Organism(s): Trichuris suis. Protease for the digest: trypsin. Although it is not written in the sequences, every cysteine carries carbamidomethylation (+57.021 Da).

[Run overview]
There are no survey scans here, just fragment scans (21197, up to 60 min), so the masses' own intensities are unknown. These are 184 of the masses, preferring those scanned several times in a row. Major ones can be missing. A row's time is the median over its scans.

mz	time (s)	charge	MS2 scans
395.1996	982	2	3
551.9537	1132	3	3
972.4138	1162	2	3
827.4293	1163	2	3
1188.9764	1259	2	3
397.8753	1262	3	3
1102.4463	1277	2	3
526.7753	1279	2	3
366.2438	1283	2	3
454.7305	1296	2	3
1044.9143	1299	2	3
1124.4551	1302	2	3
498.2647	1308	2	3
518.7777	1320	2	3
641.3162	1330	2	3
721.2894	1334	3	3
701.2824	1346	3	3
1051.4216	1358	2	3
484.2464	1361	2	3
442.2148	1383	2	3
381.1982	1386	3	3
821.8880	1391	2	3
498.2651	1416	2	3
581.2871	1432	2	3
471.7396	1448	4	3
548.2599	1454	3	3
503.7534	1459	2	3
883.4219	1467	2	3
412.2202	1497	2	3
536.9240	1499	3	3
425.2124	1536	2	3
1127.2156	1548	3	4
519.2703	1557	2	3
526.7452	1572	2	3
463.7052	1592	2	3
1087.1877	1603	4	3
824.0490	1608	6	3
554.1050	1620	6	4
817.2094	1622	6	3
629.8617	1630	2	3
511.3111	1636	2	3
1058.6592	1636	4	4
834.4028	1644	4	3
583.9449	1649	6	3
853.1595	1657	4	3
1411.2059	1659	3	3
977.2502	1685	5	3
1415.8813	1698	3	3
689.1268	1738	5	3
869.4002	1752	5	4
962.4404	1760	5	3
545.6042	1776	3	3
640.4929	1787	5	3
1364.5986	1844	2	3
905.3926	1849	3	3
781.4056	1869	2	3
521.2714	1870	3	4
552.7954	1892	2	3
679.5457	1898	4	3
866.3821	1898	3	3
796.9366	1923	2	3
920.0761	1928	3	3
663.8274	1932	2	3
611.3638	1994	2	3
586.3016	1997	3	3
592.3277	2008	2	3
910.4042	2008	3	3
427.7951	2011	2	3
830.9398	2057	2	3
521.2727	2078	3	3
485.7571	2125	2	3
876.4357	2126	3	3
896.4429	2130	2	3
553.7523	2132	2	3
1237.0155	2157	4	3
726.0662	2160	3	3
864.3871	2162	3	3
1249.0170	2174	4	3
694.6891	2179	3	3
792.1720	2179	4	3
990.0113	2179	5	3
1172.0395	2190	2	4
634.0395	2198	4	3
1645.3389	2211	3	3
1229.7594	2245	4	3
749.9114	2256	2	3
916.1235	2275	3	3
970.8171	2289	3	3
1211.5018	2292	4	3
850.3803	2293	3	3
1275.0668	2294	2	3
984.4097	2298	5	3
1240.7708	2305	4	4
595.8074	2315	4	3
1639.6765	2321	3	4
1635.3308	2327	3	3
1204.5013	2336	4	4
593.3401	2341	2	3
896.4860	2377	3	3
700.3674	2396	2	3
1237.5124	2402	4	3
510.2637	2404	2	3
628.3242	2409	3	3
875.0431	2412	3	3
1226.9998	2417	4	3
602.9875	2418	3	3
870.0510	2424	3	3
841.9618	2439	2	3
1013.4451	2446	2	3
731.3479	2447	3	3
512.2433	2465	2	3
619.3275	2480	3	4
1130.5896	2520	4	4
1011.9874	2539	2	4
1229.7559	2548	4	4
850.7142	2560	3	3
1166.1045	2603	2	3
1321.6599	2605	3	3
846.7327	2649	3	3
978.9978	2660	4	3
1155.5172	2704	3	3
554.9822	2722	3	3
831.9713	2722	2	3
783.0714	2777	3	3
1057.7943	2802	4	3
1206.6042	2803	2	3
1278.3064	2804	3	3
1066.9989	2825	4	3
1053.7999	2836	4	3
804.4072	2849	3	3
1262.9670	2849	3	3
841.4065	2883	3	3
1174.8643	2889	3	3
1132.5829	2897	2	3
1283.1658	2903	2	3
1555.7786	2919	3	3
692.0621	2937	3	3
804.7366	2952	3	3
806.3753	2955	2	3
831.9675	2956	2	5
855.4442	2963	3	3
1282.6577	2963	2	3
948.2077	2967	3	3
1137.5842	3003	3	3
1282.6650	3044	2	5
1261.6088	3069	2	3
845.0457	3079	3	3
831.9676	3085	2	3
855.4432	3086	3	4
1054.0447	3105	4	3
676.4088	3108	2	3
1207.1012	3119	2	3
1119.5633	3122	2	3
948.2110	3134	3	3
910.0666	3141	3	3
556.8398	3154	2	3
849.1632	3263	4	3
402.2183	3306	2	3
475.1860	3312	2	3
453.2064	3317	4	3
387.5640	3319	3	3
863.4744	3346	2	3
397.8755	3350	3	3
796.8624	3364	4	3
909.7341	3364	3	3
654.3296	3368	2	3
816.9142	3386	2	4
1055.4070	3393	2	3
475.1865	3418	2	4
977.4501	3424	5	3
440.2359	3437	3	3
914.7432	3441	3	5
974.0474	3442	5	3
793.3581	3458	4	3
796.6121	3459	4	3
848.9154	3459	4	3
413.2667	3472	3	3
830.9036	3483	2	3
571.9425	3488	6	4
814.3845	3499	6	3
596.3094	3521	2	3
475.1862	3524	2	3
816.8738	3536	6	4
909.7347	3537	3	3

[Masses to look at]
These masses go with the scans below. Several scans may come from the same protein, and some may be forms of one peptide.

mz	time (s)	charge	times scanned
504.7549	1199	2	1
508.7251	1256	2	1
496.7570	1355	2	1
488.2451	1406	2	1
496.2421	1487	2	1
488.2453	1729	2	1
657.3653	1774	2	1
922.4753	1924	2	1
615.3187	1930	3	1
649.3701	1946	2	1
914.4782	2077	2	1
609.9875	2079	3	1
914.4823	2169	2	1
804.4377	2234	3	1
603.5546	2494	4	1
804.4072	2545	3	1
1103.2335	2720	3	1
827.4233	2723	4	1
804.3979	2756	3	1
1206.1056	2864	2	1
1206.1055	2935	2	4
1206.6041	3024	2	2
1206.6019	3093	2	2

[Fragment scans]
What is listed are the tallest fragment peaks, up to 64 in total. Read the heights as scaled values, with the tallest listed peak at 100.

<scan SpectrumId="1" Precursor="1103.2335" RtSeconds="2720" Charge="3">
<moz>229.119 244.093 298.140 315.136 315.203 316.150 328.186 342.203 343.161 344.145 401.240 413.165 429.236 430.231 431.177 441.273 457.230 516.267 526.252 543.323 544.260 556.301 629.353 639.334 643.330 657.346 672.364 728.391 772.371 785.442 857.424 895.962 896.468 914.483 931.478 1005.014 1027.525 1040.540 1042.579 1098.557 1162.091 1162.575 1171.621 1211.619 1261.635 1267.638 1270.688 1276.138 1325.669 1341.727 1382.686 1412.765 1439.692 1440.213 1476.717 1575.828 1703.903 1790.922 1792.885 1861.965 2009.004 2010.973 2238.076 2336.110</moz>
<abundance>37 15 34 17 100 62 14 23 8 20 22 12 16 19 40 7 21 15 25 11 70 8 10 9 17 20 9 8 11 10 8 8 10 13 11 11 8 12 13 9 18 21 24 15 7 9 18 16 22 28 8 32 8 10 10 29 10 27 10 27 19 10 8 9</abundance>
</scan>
Sequence: LSDIDIVEVNEAFASQYAAVEKELELDPAK selected as M+1 (very strong)
Source protein: Acetyl-CoA C-acetyltransferase (M513_10372, A0A085NEL3)
Interpreted peaks:
int DI: 229.12
int NE: 244.09
b3-H2O: 298.14
y3: 315.20
b3: 316.15
int DIV: 328.19
int IDI: 342.20
int EVN: 343.16
int DID: 344.15
a4: 401.24
b4: 429.24
y4: 430.23
int SDID: 431.18
int IDIV: 441.27
int DIDI: 457.23
a5: 516.27
b5-H2O: 526.25
y5: 543.32
b5: 544.26
a6: 629.35
b6-H2O: 639.33
b6: 657.35
y6: 672.36
y7: 785.44
y16++: 895.96
y8-H2O: 896.47
y8: 914.48
y17++: 931.48
y18++: 1005.01
y19++: 1040.54
y9: 1042.58
b10: 1098.56
y21++: 1162.09
y10: 1171.62
y22++: 1211.62
b23++: 1261.64
y23-NH3++: 1267.64
y11: 1270.69
y23++: 1276.14
y24++: 1325.67
y12: 1341.73
b25++: 1382.69
y13: 1412.77
y14: 1575.83
y15: 1703.90
y16: 1790.92
y17: 1861.97
y18: 2009.00

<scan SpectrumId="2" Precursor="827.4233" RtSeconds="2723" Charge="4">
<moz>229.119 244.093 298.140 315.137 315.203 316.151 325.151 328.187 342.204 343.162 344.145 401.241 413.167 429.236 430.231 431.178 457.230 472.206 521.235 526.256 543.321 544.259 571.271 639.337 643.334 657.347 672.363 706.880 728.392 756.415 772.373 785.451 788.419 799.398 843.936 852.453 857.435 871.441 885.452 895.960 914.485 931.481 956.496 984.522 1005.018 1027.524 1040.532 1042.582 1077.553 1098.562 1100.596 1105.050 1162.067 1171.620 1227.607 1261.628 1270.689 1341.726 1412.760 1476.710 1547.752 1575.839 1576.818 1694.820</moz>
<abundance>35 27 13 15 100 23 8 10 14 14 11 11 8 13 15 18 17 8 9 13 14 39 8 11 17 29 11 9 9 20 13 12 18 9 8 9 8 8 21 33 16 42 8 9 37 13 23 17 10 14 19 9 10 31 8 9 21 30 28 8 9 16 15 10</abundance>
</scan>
Sequence: LSDIDIVEVNEAFASQYAAVEKELELDPAK (very strong)
Source protein: Acetyl-CoA C-acetyltransferase (M513_10372, A0A085NEL3)
Interpreted peaks:
int DI: 229.12
int NE: 244.09
b3-H2O: 298.14
y3: 315.20
b3: 316.15
int EVN-H2O: 325.15
int DIV: 328.19
int IDI: 342.20
int EVN: 343.16
int DID: 344.15
a4: 401.24
b4: 429.24
y4: 430.23
int SDID: 431.18
int DIDI: 457.23
int EVNE: 472.21
b5-H2O: 526.26
y5: 543.32
b5: 544.26
b6-H2O: 639.34
b6: 657.35
y6: 672.36
y13++: 706.88
b7: 756.42
y7: 785.45
y14++: 788.42
y15-NH3++: 843.94
y15++: 852.45
b8: 885.45
y16++: 895.96
y8: 914.49
y17++: 931.48
b9: 984.52
y18++: 1005.02
y19++: 1040.53
y9: 1042.58
b10: 1098.56
y20++: 1105.05
y21++: 1162.07
y10: 1171.62
b11: 1227.61
b23++: 1261.63
y11: 1270.69
y12: 1341.73
y13: 1412.76
y14: 1575.84

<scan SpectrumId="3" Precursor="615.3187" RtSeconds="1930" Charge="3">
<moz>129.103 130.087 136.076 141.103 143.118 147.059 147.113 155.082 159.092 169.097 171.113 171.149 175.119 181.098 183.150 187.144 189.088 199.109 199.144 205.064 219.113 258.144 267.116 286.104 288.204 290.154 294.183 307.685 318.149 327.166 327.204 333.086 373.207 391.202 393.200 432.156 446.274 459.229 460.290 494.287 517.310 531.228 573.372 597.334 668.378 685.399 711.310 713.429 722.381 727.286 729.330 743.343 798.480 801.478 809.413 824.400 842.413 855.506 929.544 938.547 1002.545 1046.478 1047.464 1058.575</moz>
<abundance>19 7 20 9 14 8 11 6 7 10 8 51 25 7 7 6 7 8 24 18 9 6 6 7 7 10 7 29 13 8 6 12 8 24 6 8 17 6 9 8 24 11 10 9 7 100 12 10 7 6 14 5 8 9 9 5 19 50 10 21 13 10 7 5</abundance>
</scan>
Sequence: VVGCDPTIM(ox)GIAPASAIR (very strong)
Source protein: Acetyl-CoA C-acetyltransferase (M513_10372, A0A085NEL3)
Interpreted peaks:
int AP-CO: 141.10
int GI-CO: 143.12
int AP: 169.10
int GI: 171.11
a2: 171.15
y1: 175.12
int PT-H2O: 181.10
int PT: 199.11
b2: 199.14
int M(ox)G: 205.06
y2: 288.20
y6++: 307.69
int IM(ox)G: 318.15
int APAS: 327.17
int GCD: 333.09
int VGCD: 432.16
y4: 446.27
int PTIM(ox): 459.23
y5: 517.31
b5: 531.23
y6-NH3: 597.33
y7-NH3: 668.38
y7: 685.40
b7-H2O: 711.31
b7: 729.33
y8: 798.48
b8-H2O: 824.40
b8: 842.41
y9: 855.51
y10-CH4SO: 938.55
y10: 1002.55
b10: 1046.48

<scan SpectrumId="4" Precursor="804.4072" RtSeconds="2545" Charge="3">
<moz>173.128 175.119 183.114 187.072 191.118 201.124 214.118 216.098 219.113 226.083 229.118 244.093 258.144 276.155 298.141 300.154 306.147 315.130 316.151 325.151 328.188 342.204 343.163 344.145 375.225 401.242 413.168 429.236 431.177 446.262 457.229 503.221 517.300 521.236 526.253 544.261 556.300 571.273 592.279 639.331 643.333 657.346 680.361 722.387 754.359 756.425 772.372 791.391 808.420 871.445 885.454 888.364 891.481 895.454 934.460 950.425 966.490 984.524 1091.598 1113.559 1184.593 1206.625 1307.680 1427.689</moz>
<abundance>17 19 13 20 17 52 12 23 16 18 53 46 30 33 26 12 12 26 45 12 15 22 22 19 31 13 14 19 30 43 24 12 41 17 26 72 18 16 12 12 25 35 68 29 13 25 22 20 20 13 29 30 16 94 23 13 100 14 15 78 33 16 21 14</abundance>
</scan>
Against scan 2, the neutral mass is about 895.46 Da lighter. Recurring here: scan 2's b3, b4, b5, b6, b8 and b9. Shifted by that mass: that scan's y10 to 276.16 (y2 here), y11 to 375.23 (y3 here), y12 to 446.26 (y4 here), y13 to 517.30 (y5 here), y14 to 680.36 (y6 here).
Sequence: LSDIDIVEVNEAFASQYAAVEK (very strong)
Source protein: Acetyl-CoA C-acetyltransferase (M513_10372, A0A085NEL3)
Interpreted peaks:
a2: 173.13
b2-H2O: 183.11
int AF-CO: 191.12
b2: 201.12
int VN: 214.12
int SQ: 216.10
int AF: 219.11
int NE-H2O: 226.08
int DI: 229.12
int NE: 244.09
y2-H2O: 258.14
y2: 276.16
b3-H2O: 298.14
int AVE: 300.15
int FAS: 306.15
int NEA: 315.13
b3: 316.15
int EVN-H2O: 325.15
int DIV: 328.19
int IDI: 342.20
int EVN: 343.16
int DID: 344.15
y3: 375.23
a4: 401.24
b4: 429.24
int SDID: 431.18
y4: 446.26
int DIDI: 457.23
y5: 517.30
b5-H2O: 526.25
b5: 544.26
b6-H2O: 639.33
b6: 657.35
y6: 680.36
y7-NH3: 791.39
y7: 808.42
b8: 885.45
y8: 895.45
y9: 966.49
b9: 984.52
y10: 1113.56
y11: 1184.59
y13: 1427.69

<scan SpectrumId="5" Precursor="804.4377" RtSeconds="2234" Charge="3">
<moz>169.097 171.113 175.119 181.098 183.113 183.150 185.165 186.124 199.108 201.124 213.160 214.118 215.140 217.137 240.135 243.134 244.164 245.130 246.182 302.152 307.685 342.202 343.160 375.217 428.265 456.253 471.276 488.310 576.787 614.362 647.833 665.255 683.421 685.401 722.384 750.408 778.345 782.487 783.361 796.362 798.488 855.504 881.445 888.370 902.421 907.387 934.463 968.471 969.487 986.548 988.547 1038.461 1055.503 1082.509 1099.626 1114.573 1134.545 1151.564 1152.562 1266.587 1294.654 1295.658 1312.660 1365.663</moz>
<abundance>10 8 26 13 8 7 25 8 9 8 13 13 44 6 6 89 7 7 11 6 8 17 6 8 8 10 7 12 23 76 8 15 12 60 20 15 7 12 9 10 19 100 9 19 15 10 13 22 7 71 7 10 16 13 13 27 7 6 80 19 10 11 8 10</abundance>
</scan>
Relative to scan 3, this peptide measures about 567.36 Da heavier. The peaks in common include that scan's y1, y6++, y7, y8 and y9.
Sequence: LVGWKVVGCDPTIMGIAPASAIR (very strong)
Source protein: Acetyl-CoA C-acetyltransferase (M513_10372, A0A085NEL3)
Interpreted peaks:
int AP: 169.10
int GI: 171.11
y1: 175.12
int PT-H2O: 181.10
a2: 185.17
int PT: 199.11
b2: 213.16
int TI: 215.14
int IM-CO: 217.14
int APA: 240.14
int IM: 245.13
int IMG: 302.15
y6++: 307.69
y4-H2O: 428.27
b4: 456.25
y6: 614.36
b12-H2O++: 647.83
b6: 683.42
y7: 685.40
b7: 782.49
y8: 798.49
y9: 855.50
y10: 986.55
y11: 1099.63
b10: 1114.57
b12-H2O: 1294.65
b12-NH3: 1295.66
b12: 1312.66

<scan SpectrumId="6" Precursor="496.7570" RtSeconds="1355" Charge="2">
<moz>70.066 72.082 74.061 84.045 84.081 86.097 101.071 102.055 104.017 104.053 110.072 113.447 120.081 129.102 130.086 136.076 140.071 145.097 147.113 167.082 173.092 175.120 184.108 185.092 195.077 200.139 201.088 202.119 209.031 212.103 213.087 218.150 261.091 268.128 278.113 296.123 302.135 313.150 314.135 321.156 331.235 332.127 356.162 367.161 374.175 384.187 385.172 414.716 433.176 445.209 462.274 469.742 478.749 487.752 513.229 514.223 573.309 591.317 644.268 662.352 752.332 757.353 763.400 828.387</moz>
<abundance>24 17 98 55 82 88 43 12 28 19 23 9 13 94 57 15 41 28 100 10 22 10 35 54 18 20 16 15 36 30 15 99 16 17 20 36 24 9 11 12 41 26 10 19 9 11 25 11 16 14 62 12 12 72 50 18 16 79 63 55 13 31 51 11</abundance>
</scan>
Sequence: QTTAEMLAK (very strong)
Source protein: Acetyl-CoA C-acetyltransferase (M513_10372, A0A085NEL3)
Interpreted peaks:
immonium T: 74.06
immonium E-H2O: 84.05
immonium K-NH3: 84.08
immonium L/I: 86.10
a1: 101.07
immonium E: 102.06
immonium M: 104.05
y1-H2O: 129.10
y1-NH3: 130.09
int TA-CO: 145.10
y1: 147.11
int TA: 173.09
y2-H2O: 200.14
int AE: 201.09
a2: 202.12
b2-H2O: 212.10
b2-NH3: 213.09
y2: 218.15
int EM: 261.09
int TAE: 302.14
b3-H2O: 313.15
b3-NH3: 314.14
y3: 331.24
int AEM: 332.13
int EML-H2O: 356.16
int EML: 374.18
b4-H2O: 384.19
b4-NH3: 385.17
int TAEM: 433.18
int AEML: 445.21
y4: 462.27
prec-H2O++: 487.75
b5-H2O: 513.23
y5-H2O: 573.31
y5: 591.32
b6-H2O: 644.27
y6: 662.35
b7-H2O: 757.35
y7: 763.40
b8-H2O: 828.39

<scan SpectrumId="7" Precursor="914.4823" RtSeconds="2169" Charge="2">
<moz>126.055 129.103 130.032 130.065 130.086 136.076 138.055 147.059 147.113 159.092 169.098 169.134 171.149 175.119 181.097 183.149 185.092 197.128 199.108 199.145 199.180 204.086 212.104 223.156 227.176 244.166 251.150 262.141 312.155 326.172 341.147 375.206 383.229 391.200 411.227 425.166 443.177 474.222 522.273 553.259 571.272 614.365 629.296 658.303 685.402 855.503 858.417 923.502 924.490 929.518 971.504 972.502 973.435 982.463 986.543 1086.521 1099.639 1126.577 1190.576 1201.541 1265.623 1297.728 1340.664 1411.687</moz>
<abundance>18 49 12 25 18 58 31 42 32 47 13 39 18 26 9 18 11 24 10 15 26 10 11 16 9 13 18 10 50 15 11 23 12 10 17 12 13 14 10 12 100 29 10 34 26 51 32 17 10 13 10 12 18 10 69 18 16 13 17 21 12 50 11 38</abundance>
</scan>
Relative to scan 3, this peptide measures about 15.98 Da lighter. The peaks in common include that scan's b2, y1, y7 and y9. Moved by the same mass: scan 3's y10 to 986.54.
Sequence: VVGCDPTIMGIAPASAIR (strong)
Source protein: Acetyl-CoA C-acetyltransferase (M513_10372, A0A085NEL3)
Interpreted peaks:
a2: 171.15
y1: 175.12
b2: 199.15
y6: 614.37
y7: 685.40
y9: 855.50
b9: 973.44
y10: 986.54
y11: 1099.64
y13: 1297.73

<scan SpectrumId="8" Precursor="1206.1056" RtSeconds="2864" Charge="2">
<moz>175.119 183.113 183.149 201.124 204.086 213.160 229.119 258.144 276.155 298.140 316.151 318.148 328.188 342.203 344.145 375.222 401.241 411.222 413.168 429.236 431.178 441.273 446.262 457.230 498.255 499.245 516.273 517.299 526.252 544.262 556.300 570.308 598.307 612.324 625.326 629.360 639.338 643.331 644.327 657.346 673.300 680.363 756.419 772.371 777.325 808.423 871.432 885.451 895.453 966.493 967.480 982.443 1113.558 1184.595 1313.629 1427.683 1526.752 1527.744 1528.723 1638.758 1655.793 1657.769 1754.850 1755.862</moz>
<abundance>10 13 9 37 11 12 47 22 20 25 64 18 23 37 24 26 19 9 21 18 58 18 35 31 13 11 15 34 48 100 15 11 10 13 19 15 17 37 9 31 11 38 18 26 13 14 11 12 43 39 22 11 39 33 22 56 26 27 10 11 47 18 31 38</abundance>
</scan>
Same neutral mass as scan 4, at another charge, but 5 min later. Recurring here: scan 4's y5, y6, y7, y8, y9, y10, y11 and y13.
Sequence: LSDIDIVEVNEAFASQYAAVEK (very strong)
Source protein: Acetyl-CoA C-acetyltransferase (M513_10372, A0A085NEL3)
Interpreted peaks:
b2-H2O: 183.11
b2: 201.12
int IV: 213.16
int DI: 229.12
y2-H2O: 258.14
y2: 276.16
b3-H2O: 298.14
b3: 316.15
int DIV: 328.19
int IDI: 342.20
int DID: 344.15
y3: 375.22
a4: 401.24
b4-H2O: 411.22
b4: 429.24
int SDID: 431.18
int IDIV: 441.27
y4: 446.26
int DIDI: 457.23
y5: 517.30
b5-H2O: 526.25
b5: 544.26
b6-H2O: 639.34
b6: 657.35
y6: 680.36
b7: 756.42
y7: 808.42
b8: 885.45
y8: 895.45
y9: 966.49
y10: 1113.56
y11: 1184.60
y12: 1313.63
y13: 1427.68
y14: 1526.75
y14 M+1: 1527.74
y15-NH3: 1638.76
y15: 1655.79
y16: 1754.85
y16 M+1: 1755.86

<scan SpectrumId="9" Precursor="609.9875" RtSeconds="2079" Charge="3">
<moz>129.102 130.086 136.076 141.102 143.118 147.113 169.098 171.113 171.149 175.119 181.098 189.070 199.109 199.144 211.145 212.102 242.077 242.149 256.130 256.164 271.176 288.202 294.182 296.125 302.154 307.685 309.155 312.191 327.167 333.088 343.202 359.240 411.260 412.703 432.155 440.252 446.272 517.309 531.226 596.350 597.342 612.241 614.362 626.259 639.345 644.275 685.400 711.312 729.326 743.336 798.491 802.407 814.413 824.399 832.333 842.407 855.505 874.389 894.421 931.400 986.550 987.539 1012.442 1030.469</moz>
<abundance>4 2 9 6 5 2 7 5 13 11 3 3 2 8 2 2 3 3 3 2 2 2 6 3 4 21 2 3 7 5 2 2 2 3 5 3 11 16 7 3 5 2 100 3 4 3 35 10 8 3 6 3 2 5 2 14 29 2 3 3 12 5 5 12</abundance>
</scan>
Same neutral mass as scan 7, in a different charge state. Shared peaks include that scan's b2, y1, y6, y7, y9 and y10.
Sequence: VVGCDPTIMGIAPASAIR (very strong)
Source protein: Acetyl-CoA C-acetyltransferase (M513_10372, A0A085NEL3)
Interpreted peaks:
int AP-CO: 141.10
int GI-CO: 143.12
int AP: 169.10
int GI: 171.11
a2: 171.15
y1: 175.12
int PT-H2O: 181.10
int MG: 189.07
int PT: 199.11
b2: 199.14
int GIA: 242.15
int PAS: 256.13
b3: 256.16
y2-NH3: 271.18
y2: 288.20
int PTI-H2O: 294.18
int IMG: 302.15
y6++: 307.69
int PTI: 312.19
int APAS: 327.17
int GCD: 333.09
y7++: 343.20
y3: 359.24
int VGCD: 432.16
int PASAI: 440.25
y4: 446.27
y5: 517.31
b5: 531.23
y6-H2O: 596.35
y6-NH3: 597.34
y6: 614.36
y7: 685.40
b7-H2O: 711.31
b7: 729.33
y8: 798.49
a8: 814.41
b8-H2O: 824.40
b8: 842.41
y9: 855.51
y10: 986.55
b10: 1030.47

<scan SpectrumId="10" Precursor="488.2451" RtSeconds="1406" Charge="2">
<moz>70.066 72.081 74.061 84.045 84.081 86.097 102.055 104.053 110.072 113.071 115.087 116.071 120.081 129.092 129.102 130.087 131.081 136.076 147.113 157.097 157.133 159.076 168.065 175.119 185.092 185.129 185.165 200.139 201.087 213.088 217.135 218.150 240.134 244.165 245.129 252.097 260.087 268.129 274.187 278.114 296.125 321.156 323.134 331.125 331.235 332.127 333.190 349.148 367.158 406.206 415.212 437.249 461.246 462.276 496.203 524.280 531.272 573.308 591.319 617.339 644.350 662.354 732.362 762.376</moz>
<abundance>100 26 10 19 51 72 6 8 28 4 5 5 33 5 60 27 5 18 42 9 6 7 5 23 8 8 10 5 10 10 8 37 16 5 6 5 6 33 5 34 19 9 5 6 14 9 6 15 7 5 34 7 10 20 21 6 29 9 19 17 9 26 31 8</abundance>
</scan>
Compared with scan 6, the neutral mass is about 17.02 Da lighter. The peaks in common include scan 6's y1, y2, y3, y4, y5 and y6.
Sequence: (pyro)-QTTAEMLAK (very strong)
Source protein: Acetyl-CoA C-acetyltransferase (M513_10372, A0A085NEL3)
Interpreted peaks:
immonium T: 74.06
a1: 84.05
immonium K-NH3: 84.08
immonium L/I: 86.10
immonium E: 102.06
immonium M: 104.05
y1-H2O: 129.10
y1-NH3: 130.09
y1: 147.11
a2: 185.09
y2-H2O: 200.14
b2: 213.09
y2: 218.15
b3-H2O: 296.13
y3: 331.24
int AEM: 332.13
b4-H2O: 367.16
y4: 462.28
b5-H2O: 496.20
y5-H2O: 573.31
y5: 591.32
y6-H2O: 644.35
y6: 662.35

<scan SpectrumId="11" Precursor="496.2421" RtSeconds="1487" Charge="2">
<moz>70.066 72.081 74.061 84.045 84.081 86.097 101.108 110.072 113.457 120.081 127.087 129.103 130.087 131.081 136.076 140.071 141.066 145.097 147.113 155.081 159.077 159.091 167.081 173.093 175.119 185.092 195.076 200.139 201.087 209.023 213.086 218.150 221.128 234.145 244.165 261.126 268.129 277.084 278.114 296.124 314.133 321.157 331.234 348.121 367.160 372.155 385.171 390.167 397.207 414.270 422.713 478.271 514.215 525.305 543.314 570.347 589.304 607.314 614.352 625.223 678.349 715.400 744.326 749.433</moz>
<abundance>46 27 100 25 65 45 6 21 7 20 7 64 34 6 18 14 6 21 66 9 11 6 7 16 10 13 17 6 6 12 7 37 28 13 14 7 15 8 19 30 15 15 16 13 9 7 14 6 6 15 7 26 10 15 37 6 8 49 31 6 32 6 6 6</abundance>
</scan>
Compared with scan 10, this peptide measures about 15.99 Da heavier. Recurring here: that scan's b2, y1, y2 and y3. Moved by the same mass: that scan's y4 to 478.27, y5 to 607.31, y6 to 678.35.
Sequence: (pyro)-QTTAEM(ox)LAK (very strong)
Source protein: Acetyl-CoA C-acetyltransferase (M513_10372, A0A085NEL3)
Interpreted peaks:
immonium T: 74.06
a1: 84.05
immonium K-NH3: 84.08
immonium L/I: 86.10
immonium K: 101.11
y1-H2O: 129.10
y1-NH3: 130.09
y1: 147.11
a2: 185.09
b2-H2O: 195.08
y2-H2O: 200.14
b2: 213.09
y2: 218.15
b3-H2O: 296.12
b3: 314.13
y3: 331.23
int AEM(ox): 348.12
b4-H2O: 367.16
b4: 385.17
int EM(ox)L: 390.17
y4-CH4SO: 414.27
y4: 478.27
b5: 514.22
y5-CH4SO: 543.31
y5-H2O: 589.30
y5: 607.31
y6-CH4SO: 614.35
y6: 678.35
y7-CH4SO: 715.40

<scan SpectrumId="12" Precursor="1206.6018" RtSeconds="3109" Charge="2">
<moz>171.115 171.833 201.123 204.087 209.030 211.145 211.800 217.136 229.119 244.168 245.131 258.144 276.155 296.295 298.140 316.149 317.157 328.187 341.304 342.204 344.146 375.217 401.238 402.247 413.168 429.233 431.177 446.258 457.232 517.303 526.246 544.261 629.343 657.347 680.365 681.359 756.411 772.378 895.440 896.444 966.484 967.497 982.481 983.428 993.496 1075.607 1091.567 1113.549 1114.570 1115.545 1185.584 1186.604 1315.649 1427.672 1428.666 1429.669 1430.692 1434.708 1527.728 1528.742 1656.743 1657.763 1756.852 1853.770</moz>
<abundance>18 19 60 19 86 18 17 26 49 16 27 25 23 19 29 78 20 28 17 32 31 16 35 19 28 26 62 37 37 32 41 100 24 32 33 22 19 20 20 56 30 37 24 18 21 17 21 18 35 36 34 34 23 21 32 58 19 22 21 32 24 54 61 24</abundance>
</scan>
Compared with scan 4, the neutral mass is about 0.99 Da heavier. Shared peaks include scan 4's y2, y3, y4, y5, y6, y8, y9 and y10. Moved by the same mass: that scan's y13 to 1428.67.
Sequence: LSDIDIVEVN(deam)EAFASQYAAVEK (weak); else LSDIDIVEVNEAFASQYAAVEK selected as M+1 (very weak); else LSDIDIVEVNEAFASQ(deam)YAAVEK (very weak)
Source protein: Acetyl-CoA C-acetyltransferase (M513_10372, A0A085NEL3), if the peptide is right
Interpreted peaks, taking the likeliest candidate:
b2: 201.12
y2-H2O: 258.14
y2: 276.16
b3-H2O: 298.14
b3: 316.15
int DIV: 328.19
int IDI: 342.20
int DID: 344.15
y3: 375.22
a4: 401.24
b4: 429.23
int SDID: 431.18
y4: 446.26
int DIDI: 457.23
y5: 517.30
b5-H2O: 526.25
b5: 544.26
b6: 657.35
y6: 680.37
b7: 756.41
y8: 895.44
y9: 966.48
y10: 1113.55
y13: 1428.67
b13-NH3: 1429.67
y14: 1527.73
y14 M+1: 1528.74
y15: 1656.74

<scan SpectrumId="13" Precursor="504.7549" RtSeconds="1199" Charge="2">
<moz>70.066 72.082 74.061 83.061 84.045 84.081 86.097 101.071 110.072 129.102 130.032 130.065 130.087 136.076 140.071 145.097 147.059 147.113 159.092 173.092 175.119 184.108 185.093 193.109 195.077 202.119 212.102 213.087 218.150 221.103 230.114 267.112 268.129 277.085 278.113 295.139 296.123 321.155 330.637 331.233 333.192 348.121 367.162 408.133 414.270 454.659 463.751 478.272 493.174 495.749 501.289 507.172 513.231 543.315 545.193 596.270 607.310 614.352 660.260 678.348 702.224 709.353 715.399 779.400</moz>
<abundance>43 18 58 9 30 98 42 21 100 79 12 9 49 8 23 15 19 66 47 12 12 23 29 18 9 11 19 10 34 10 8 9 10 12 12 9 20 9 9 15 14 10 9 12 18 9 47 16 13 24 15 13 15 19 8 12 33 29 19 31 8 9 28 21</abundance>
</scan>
Relative to scan 6, the neutral mass is about 16.00 Da heavier. The peaks in common include that scan's y1, y2 and y3. Shifted by that mass: scan 6's y4 to 478.27, y5 to 607.31, y6 to 678.35, y7 to 779.40.
Sequence: QTTAEM(ox)LAK (very strong)
Source protein: Acetyl-CoA C-acetyltransferase (M513_10372, A0A085NEL3)
Interpreted peaks:
immonium T: 74.06
immonium E-H2O: 84.05
immonium K-NH3: 84.08
immonium L/I: 86.10
a1: 101.07
y1-H2O: 129.10
y1-NH3: 130.09
y1: 147.11
a2: 202.12
b2-H2O: 212.10
b2-NH3: 213.09
y2: 218.15
b2: 230.11
y3: 331.23
int AEM(ox): 348.12
y4-CH4SO: 414.27
y4: 478.27
prec-H2O++: 495.75
b5-H2O: 513.23
y5-CH4SO: 543.32
y5: 607.31
y6-CH4SO: 614.35
b6-H2O: 660.26
y6: 678.35
y7-CH4SO: 715.40
y7: 779.40

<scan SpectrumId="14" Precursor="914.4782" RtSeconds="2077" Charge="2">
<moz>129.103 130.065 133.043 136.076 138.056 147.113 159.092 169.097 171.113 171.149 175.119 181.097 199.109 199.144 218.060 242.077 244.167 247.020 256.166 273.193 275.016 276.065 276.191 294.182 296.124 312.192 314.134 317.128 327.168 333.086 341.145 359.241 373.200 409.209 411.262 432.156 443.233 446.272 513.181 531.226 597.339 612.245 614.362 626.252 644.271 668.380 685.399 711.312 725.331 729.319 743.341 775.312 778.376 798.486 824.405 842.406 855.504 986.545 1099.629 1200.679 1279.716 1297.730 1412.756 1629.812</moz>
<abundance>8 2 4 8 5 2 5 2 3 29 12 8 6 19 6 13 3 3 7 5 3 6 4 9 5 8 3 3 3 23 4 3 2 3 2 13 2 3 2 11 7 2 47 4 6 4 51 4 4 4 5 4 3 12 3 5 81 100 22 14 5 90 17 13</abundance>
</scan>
Same neutral mass as scan 9, at another charge and at about the same time. Shared peaks include that scan's y1, y3, y4, y6, y7, y8, y9 and y10.
Sequence: VVGCDPTIMGIAPASAIR (very strong)
Source protein: Acetyl-CoA C-acetyltransferase (M513_10372, A0A085NEL3)
Interpreted peaks:
immonium C(cam): 133.04
int AP: 169.10
int GI: 171.11
a2: 171.15
y1: 175.12
int PT-H2O: 181.10
int PT: 199.11
b2: 199.14
int GC: 218.06
b3: 256.17
int CD: 276.07
int PTI-H2O: 294.18
int DPT-H2O: 296.12
int PTI: 312.19
int DPT: 314.13
int VGC: 317.13
int APAS: 327.17
int GCD: 333.09
y3: 359.24
int VGCD: 432.16
int PTIM: 443.23
y4: 446.27
b5: 531.23
y6-NH3: 597.34
y6: 614.36
y7: 685.40
b7-H2O: 711.31
b7: 729.32
y8: 798.49
b8-H2O: 824.41
b8: 842.41
y9: 855.50
y10: 986.55
y11: 1099.63
y12: 1200.68
y13-H2O: 1279.72
y13: 1297.73
y14: 1412.76
y16: 1629.81

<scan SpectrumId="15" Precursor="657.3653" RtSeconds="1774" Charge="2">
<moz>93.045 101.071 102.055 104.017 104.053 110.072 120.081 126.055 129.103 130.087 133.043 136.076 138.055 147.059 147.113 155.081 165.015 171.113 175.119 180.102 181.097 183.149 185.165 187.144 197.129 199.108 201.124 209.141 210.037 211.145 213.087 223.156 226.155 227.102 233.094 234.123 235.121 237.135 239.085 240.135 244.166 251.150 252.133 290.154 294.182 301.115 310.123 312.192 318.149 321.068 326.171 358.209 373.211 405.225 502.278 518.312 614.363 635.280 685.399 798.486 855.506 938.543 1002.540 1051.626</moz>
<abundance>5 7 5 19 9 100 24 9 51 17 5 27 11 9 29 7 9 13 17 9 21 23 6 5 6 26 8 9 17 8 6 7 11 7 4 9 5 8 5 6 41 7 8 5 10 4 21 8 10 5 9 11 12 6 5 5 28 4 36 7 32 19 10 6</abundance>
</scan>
Compared with scan 3, the neutral mass is about 530.22 Da lighter. Shared peaks include that scan's y1, y7, y8, y9 and y10. Shifted by that mass: scan 3's b7 to 199.11 (b2 here), b8 to 312.19 (b3 here).
Sequence: PTIM(ox)GIAPASAIR (very strong)
Source protein: Acetyl-CoA C-acetyltransferase (M513_10372, A0A085NEL3)
Interpreted peaks:
immonium M: 104.05
a2: 171.11
y1: 175.12
b2-H2O: 181.10
b2: 199.11
int APA: 240.14
b3-H2O: 294.18
b3: 312.19
int IM(ox)G: 318.15
y6: 614.36
y7: 685.40
y8: 798.49
y9: 855.51
y10-CH4SO: 938.54
y10: 1002.54
y11-CH4SO: 1051.63

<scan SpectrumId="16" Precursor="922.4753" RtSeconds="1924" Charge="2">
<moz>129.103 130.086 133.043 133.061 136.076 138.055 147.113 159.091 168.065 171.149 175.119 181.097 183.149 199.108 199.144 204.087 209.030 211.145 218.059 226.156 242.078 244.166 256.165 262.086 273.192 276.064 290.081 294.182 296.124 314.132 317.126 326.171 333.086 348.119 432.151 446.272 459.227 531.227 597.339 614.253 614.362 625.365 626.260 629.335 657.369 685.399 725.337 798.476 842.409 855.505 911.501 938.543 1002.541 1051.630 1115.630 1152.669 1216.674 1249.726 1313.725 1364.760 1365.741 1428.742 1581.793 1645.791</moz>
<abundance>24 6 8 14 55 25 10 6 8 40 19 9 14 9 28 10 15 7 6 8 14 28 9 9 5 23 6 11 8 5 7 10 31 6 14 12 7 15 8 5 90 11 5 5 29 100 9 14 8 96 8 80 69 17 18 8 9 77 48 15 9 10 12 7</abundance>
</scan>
Same neutral mass as scan 3, in a different charge state and at about the same time. Shared peaks include scan 3's b5, b8, y1, y4, y7, y8, y9 and y10.
Sequence: VVGCDPTIM(ox)GIAPASAIR (very strong)
Source protein: Acetyl-CoA C-acetyltransferase (M513_10372, A0A085NEL3)
Interpreted peaks:
immonium C(cam): 133.04
a2: 171.15
y1: 175.12
int PT-H2O: 181.10
int PT: 199.11
b2: 199.14
int GC: 218.06
b3: 256.17
int CD: 276.06
int DPT-H2O: 296.12
int DPT: 314.13
int VGC: 317.13
int GCD: 333.09
int VGCD: 432.15
y4: 446.27
int PTIM(ox): 459.23
b5: 531.23
y6-NH3: 597.34
y6: 614.36
y13-CH4SO++: 625.37
int PTIM(ox)GI: 629.34
y13++: 657.37
y7: 685.40
y8: 798.48
b8: 842.41
y9: 855.51
y10-CH4SO: 938.54
y10: 1002.54
y11-CH4SO: 1051.63
y11: 1115.63
y12-CH4SO: 1152.67
y12: 1216.67
y13-CH4SO: 1249.73
y13: 1313.73
y14-CH4SO: 1364.76
y14: 1428.74
y16: 1645.79

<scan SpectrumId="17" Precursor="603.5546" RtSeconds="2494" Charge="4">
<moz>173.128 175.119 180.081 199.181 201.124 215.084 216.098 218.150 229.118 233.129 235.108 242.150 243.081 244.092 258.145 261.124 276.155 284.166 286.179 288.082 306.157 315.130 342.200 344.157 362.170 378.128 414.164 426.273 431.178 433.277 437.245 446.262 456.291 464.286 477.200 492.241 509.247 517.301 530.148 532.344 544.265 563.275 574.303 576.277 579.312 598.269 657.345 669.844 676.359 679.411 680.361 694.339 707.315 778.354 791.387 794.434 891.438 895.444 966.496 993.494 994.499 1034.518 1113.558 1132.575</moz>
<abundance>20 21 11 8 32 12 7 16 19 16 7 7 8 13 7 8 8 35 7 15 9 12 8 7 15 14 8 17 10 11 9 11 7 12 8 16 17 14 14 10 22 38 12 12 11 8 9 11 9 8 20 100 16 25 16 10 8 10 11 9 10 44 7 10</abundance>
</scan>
Same neutral mass as scan 8, at another charge, but 6 min earlier. Recurring here: scan 8's b6, y2, y4, y5, y6, y8, y9 and y10.
Sequence: LSDIDIVEVNEAFASQYAAVEK (strong)
Source protein: Acetyl-CoA C-acetyltransferase (M513_10372, A0A085NEL3)
Interpreted peaks:
a2: 173.13
b2: 201.12
int AAV: 242.15
y2-H2O: 258.15
y2: 276.16
int NEA: 315.13
int IDI: 342.20
int SDID: 431.18
y4: 446.26
y5: 517.30
b5: 544.27
b6: 657.35
y6: 680.36
y7-NH3: 791.39
y8: 895.44
y9: 966.50
y10: 1113.56

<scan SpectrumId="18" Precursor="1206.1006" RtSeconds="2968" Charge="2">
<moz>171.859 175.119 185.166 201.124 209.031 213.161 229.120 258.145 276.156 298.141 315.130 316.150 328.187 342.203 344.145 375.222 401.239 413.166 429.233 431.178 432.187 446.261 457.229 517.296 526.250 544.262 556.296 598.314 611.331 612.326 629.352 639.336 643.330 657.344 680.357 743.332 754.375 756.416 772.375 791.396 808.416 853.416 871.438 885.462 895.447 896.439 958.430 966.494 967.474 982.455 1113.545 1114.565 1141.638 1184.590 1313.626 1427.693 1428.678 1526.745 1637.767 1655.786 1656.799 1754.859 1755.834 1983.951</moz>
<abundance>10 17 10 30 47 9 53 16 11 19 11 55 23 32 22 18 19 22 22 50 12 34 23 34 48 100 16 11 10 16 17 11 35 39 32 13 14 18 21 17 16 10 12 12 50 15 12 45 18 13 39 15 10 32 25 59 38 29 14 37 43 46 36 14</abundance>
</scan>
The same neutral mass as scan 17, at another charge, but 8 min later. The peaks in common include scan 17's b6, y2, y4, y5, y6, y8, y9 and y10.
Sequence: LSDIDIVEVNEAFASQYAAVEK (very strong)
Source protein: Acetyl-CoA C-acetyltransferase (M513_10372, A0A085NEL3)
Interpreted peaks:
int IV-CO: 185.17
b2: 201.12
int IV: 213.16
int DI: 229.12
y2-H2O: 258.15
y2: 276.16
b3-H2O: 298.14
int NEA: 315.13
b3: 316.15
int DIV: 328.19
int IDI: 342.20
int DID: 344.15
y3: 375.22
a4: 401.24
b4: 429.23
int SDID: 431.18
y4: 446.26
int DIDI: 457.23
y5: 517.30
b5-H2O: 526.25
b5: 544.26
a6: 629.35
b6-H2O: 639.34
b6: 657.34
y6: 680.36
b7: 756.42
y7-NH3: 791.40
y7: 808.42
b8: 885.46
y8: 895.45
y9: 966.49
y10: 1113.55
y11: 1184.59
y12: 1313.63
y13: 1427.69
b13-NH3: 1428.68
y14: 1526.75
y15-H2O: 1637.77
y15: 1655.79
y15 M+1: 1656.80
y16: 1754.86

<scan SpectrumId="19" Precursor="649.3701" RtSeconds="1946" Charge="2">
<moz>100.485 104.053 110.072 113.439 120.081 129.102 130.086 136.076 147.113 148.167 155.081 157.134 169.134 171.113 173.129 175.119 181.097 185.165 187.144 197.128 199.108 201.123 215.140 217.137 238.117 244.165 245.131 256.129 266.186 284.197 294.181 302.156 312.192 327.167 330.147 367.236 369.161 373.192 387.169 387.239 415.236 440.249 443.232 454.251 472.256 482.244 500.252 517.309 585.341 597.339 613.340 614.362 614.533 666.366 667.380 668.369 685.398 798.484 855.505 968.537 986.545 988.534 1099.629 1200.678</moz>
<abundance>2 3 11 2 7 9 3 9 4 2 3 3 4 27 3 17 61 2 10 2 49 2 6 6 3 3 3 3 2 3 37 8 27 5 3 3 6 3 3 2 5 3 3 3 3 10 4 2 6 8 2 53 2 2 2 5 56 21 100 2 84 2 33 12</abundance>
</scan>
Relative to scan 15, this peptide measures about 15.99 Da lighter. Shared peaks include that scan's b2, b3, y1, y6, y7, y8 and y9. Moved by the same mass: scan 15's y10 to 986.55.
Sequence: PTIMGIAPASAIR (very strong)
Source protein: Acetyl-CoA C-acetyltransferase (M513_10372, A0A085NEL3)
Interpreted peaks:
immonium M: 104.05
a2: 171.11
y1: 175.12
b2-H2O: 181.10
int TI-CO: 187.14
int TI-H2O: 197.13
b2: 199.11
int TI: 215.14
int IM-CO: 217.14
int PAS-H2O: 238.12
int IM: 245.13
int PAS: 256.13
a3: 284.20
b3-H2O: 294.18
int IMG: 302.16
b3: 312.19
int APAS: 327.17
int MGIA: 373.19
a4: 415.24
int PASAI: 440.25
b4: 443.23
a5: 472.26
b5-H2O: 482.24
b5: 500.25
y5: 517.31
a6: 585.34
y6-NH3: 597.34
b6: 613.34
y6: 614.36
b7-H2O: 666.37
y7-NH3: 668.37
y7: 685.40
y8: 798.48
y9: 855.51
y10-H2O: 968.54
y10: 986.55
y11: 1099.63
y12: 1200.68

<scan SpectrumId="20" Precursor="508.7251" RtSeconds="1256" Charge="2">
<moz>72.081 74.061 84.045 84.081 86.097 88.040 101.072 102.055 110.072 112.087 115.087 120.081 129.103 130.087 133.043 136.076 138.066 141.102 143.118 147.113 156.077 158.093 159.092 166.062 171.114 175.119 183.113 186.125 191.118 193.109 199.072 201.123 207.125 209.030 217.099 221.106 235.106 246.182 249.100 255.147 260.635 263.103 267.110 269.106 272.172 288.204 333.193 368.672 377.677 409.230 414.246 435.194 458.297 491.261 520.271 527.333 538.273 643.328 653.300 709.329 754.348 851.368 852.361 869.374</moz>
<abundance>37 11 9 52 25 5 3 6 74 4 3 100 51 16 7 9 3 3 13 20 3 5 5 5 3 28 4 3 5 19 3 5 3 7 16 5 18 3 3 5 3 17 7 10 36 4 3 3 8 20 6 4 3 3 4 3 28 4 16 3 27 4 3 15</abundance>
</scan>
Sequence: FDTDEHPR (very strong)
Source protein: Acetyl-CoA C-acetyltransferase (M513_10372, A0A085NEL3)
Interpreted peaks:
immonium T: 74.06
immonium E-H2O: 84.05
immonium D: 88.04
immonium E: 102.06
immonium H: 110.07
immonium R-NH3: 112.09
immonium F: 120.08
y1-NH3: 158.09
y1: 175.12
a2: 235.11
int EH-H2O: 249.10
y2-NH3: 255.15
y4-H2O++: 260.64
b2: 263.10
int EH: 267.11
y2: 272.17
y6-H2O++: 368.67
y6++: 377.68
y3: 409.23
y7++: 435.19
y4: 538.27
y5: 653.30
y6: 754.35
y7-H2O: 851.37
y7: 869.37

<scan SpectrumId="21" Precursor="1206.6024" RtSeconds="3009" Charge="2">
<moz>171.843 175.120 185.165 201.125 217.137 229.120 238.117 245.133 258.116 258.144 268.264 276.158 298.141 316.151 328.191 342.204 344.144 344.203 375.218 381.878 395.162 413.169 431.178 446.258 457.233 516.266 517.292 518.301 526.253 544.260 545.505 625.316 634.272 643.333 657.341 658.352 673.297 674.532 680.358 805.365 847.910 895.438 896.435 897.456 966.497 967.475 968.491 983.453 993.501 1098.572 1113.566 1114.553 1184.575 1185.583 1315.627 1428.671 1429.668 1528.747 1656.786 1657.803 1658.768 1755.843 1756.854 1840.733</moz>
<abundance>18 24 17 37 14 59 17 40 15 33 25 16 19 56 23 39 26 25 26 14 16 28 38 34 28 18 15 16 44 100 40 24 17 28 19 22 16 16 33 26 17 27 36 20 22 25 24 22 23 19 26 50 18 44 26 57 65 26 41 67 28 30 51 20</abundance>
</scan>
Against scan 4, this peptide measures about 0.99 Da heavier. Recurring here: that scan's b3, b5, b6, y2, y3, y4, y5 and y6. Moved by the same mass: scan 4's y8 to 896.44, y9 to 967.48, y10 to 1114.55, y11 to 1185.58, y13 to 1428.67.
Sequence: LSDIDIVEVNEAFASQ(deam)YAAVEK (strong)
Source protein: Acetyl-CoA C-acetyltransferase (M513_10372, A0A085NEL3)
Interpreted peaks:
b2: 201.13
y2-H2O: 258.14
y2: 276.16
b3-H2O: 298.14
b3: 316.15
int IDI: 342.20
int DID: 344.14
y3: 375.22
int SDID: 431.18
y4: 446.26
int DIDI: 457.23
a5: 516.27
y5: 517.29
b5-H2O: 526.25
b5: 544.26
b6: 657.34
y6: 680.36
y8: 896.44
b9-H2O: 966.50
y9: 967.48
b10: 1098.57
y10: 1114.55
y11: 1185.58
y13: 1428.67
y13 M+1: 1429.67
y15: 1656.79
y15 M+1: 1657.80
y16: 1755.84
y16 M+1: 1756.85

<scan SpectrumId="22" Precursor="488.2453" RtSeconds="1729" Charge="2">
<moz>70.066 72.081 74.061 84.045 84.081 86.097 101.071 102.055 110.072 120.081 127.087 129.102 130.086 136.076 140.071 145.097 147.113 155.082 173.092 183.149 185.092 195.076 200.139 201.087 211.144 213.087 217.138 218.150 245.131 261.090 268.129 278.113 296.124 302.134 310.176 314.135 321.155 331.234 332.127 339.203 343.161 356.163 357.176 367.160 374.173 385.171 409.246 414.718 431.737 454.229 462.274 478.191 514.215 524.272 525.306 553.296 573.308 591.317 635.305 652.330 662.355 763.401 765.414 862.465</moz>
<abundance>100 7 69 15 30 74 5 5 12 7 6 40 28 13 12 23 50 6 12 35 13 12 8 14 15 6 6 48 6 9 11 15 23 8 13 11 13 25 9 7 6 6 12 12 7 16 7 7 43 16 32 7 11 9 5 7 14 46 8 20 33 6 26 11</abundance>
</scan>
The same precursor as scan 10, but 5 min later. Recurring here: that scan's b2, y1, y2, y3, y4, y5 and y6.
Sequence: (pyro)-QTTAEMLAK (very strong)
Source protein: Acetyl-CoA C-acetyltransferase (M513_10372, A0A085NEL3)
Interpreted peaks:
immonium T: 74.06
a1: 84.05
immonium K-NH3: 84.08
immonium L/I: 86.10
immonium Q: 101.07
immonium E: 102.06
y1-H2O: 129.10
y1-NH3: 130.09
y1: 147.11
a2: 185.09
b2-H2O: 195.08
y2-H2O: 200.14
b2: 213.09
y2: 218.15
b3-H2O: 296.12
int TAE: 302.13
b3: 314.14
y3: 331.23
int AEM: 332.13
int EML-H2O: 356.16
a4: 357.18
b4-H2O: 367.16
int EML: 374.17
b4: 385.17
y4: 462.27
b5: 514.22
y5-H2O: 573.31
y5: 591.32
y6: 662.36
y7: 763.40

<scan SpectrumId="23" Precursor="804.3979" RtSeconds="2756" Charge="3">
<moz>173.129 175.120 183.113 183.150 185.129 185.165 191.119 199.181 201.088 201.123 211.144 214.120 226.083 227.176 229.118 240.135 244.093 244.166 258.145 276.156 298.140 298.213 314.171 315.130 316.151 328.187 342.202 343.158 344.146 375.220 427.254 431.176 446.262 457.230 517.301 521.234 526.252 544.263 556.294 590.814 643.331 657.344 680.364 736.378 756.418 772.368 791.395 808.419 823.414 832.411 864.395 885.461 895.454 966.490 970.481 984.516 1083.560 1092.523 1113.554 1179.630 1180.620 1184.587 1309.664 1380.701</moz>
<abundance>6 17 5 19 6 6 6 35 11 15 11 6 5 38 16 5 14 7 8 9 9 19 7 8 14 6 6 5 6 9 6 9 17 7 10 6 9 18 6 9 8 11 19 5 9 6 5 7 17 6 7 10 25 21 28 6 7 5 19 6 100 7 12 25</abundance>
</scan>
Same neutral mass as scan 18, at another charge, but 4 min earlier. The peaks in common include scan 18's y4, y5, y6, y7, y8, y9, y10 and y11.
Sequence: LSDIDIVEVNEAFASQYAAVEK (strong)
Source protein: Acetyl-CoA C-acetyltransferase (M513_10372, A0A085NEL3)
Interpreted peaks:
a2: 173.13
b2-H2O: 183.11
b2: 201.12
y2-H2O: 258.15
y2: 276.16
b3-H2O: 298.14
int NEA: 315.13
b3: 316.15
int DIV: 328.19
int IDI: 342.20
int DID: 344.15
y3: 375.22
int SDID: 431.18
y4: 446.26
int DIDI: 457.23
y5: 517.30
b5-H2O: 526.25
b5: 544.26
b6: 657.34
y6: 680.36
b7: 756.42
y7-NH3: 791.40
y7: 808.42
b8: 885.46
y8: 895.45
y9: 966.49
b9: 984.52
y10: 1113.55
y11: 1184.59

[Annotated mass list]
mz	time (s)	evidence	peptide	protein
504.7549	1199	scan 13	QTTAEM(ox)LAK	Acetyl-CoA C-acetyltransferase (A0A085NEL3)
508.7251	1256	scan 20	FDTDEHPR	Acetyl-CoA C-acetyltransferase (A0A085NEL3)
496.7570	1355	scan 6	QTTAEMLAK	Acetyl-CoA C-acetyltransferase (A0A085NEL3)
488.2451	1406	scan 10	(pyro)-QTTAEMLAK	Acetyl-CoA C-acetyltransferase (A0A085NEL3)
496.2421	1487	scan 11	(pyro)-QTTAEM(ox)LAK	Acetyl-CoA C-acetyltransferase (A0A085NEL3)
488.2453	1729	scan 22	(pyro)-QTTAEMLAK	Acetyl-CoA C-acetyltransferase (A0A085NEL3)
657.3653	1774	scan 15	PTIM(ox)GIAPASAIR	Acetyl-CoA C-acetyltransferase (A0A085NEL3)
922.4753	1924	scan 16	VVGCDPTIM(ox)GIAPASAIR	Acetyl-CoA C-acetyltransferase (A0A085NEL3)
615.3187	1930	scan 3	VVGCDPTIM(ox)GIAPASAIR	Acetyl-CoA C-acetyltransferase (A0A085NEL3)
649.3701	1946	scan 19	PTIMGIAPASAIR	Acetyl-CoA C-acetyltransferase (A0A085NEL3)
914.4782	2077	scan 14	VVGCDPTIMGIAPASAIR	Acetyl-CoA C-acetyltransferase (A0A085NEL3)
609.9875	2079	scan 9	VVGCDPTIMGIAPASAIR	Acetyl-CoA C-acetyltransferase (A0A085NEL3)
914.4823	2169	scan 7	VVGCDPTIMGIAPASAIR	Acetyl-CoA C-acetyltransferase (A0A085NEL3)
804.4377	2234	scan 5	LVGWKVVGCDPTIMGIAPASAIR	Acetyl-CoA C-acetyltransferase (A0A085NEL3)
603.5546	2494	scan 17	LSDIDIVEVNEAFASQYAAVEK	Acetyl-CoA C-acetyltransferase (A0A085NEL3)
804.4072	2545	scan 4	LSDIDIVEVNEAFASQYAAVEK	Acetyl-CoA C-acetyltransferase (A0A085NEL3)
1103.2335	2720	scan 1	LSDIDIVEVNEAFASQYAAVEKELELDPAK selected as M+1	Acetyl-CoA C-acetyltransferase (A0A085NEL3)
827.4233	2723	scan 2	LSDIDIVEVNEAFASQYAAVEKELELDPAK	Acetyl-CoA C-acetyltransferase (A0A085NEL3)
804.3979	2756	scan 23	LSDIDIVEVNEAFASQYAAVEK	Acetyl-CoA C-acetyltransferase (A0A085NEL3)
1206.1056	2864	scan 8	LSDIDIVEVNEAFASQYAAVEK	Acetyl-CoA C-acetyltransferase (A0A085NEL3)
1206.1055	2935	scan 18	LSDIDIVEVNEAFASQYAAVEK	Acetyl-CoA C-acetyltransferase (A0A085NEL3)
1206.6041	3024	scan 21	LSDIDIVEVNEAFASQ(deam)YAAVEK	Acetyl-CoA C-acetyltransferase (A0A085NEL3)
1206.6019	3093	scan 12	LSDIDIVEVN(deam)EAFASQYAAVEK (uncertain)	Acetyl-CoA C-acetyltransferase (A0A085NEL3), if the peptide is right

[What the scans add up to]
- Scans 1, 2, 3, 4, 5, 6, 7, 8, 9, 10, 11, 13, 14, 15, 16, 17, 18, 19, 20, 21, 22 and 23: 7 peptides of Acetyl-CoA C-acetyltransferase (M513_10372, A0A085NEL3). These scans cover residues 217-233, 278-300 and 310-339 of its 397 residues. Scan 12 may belong here too.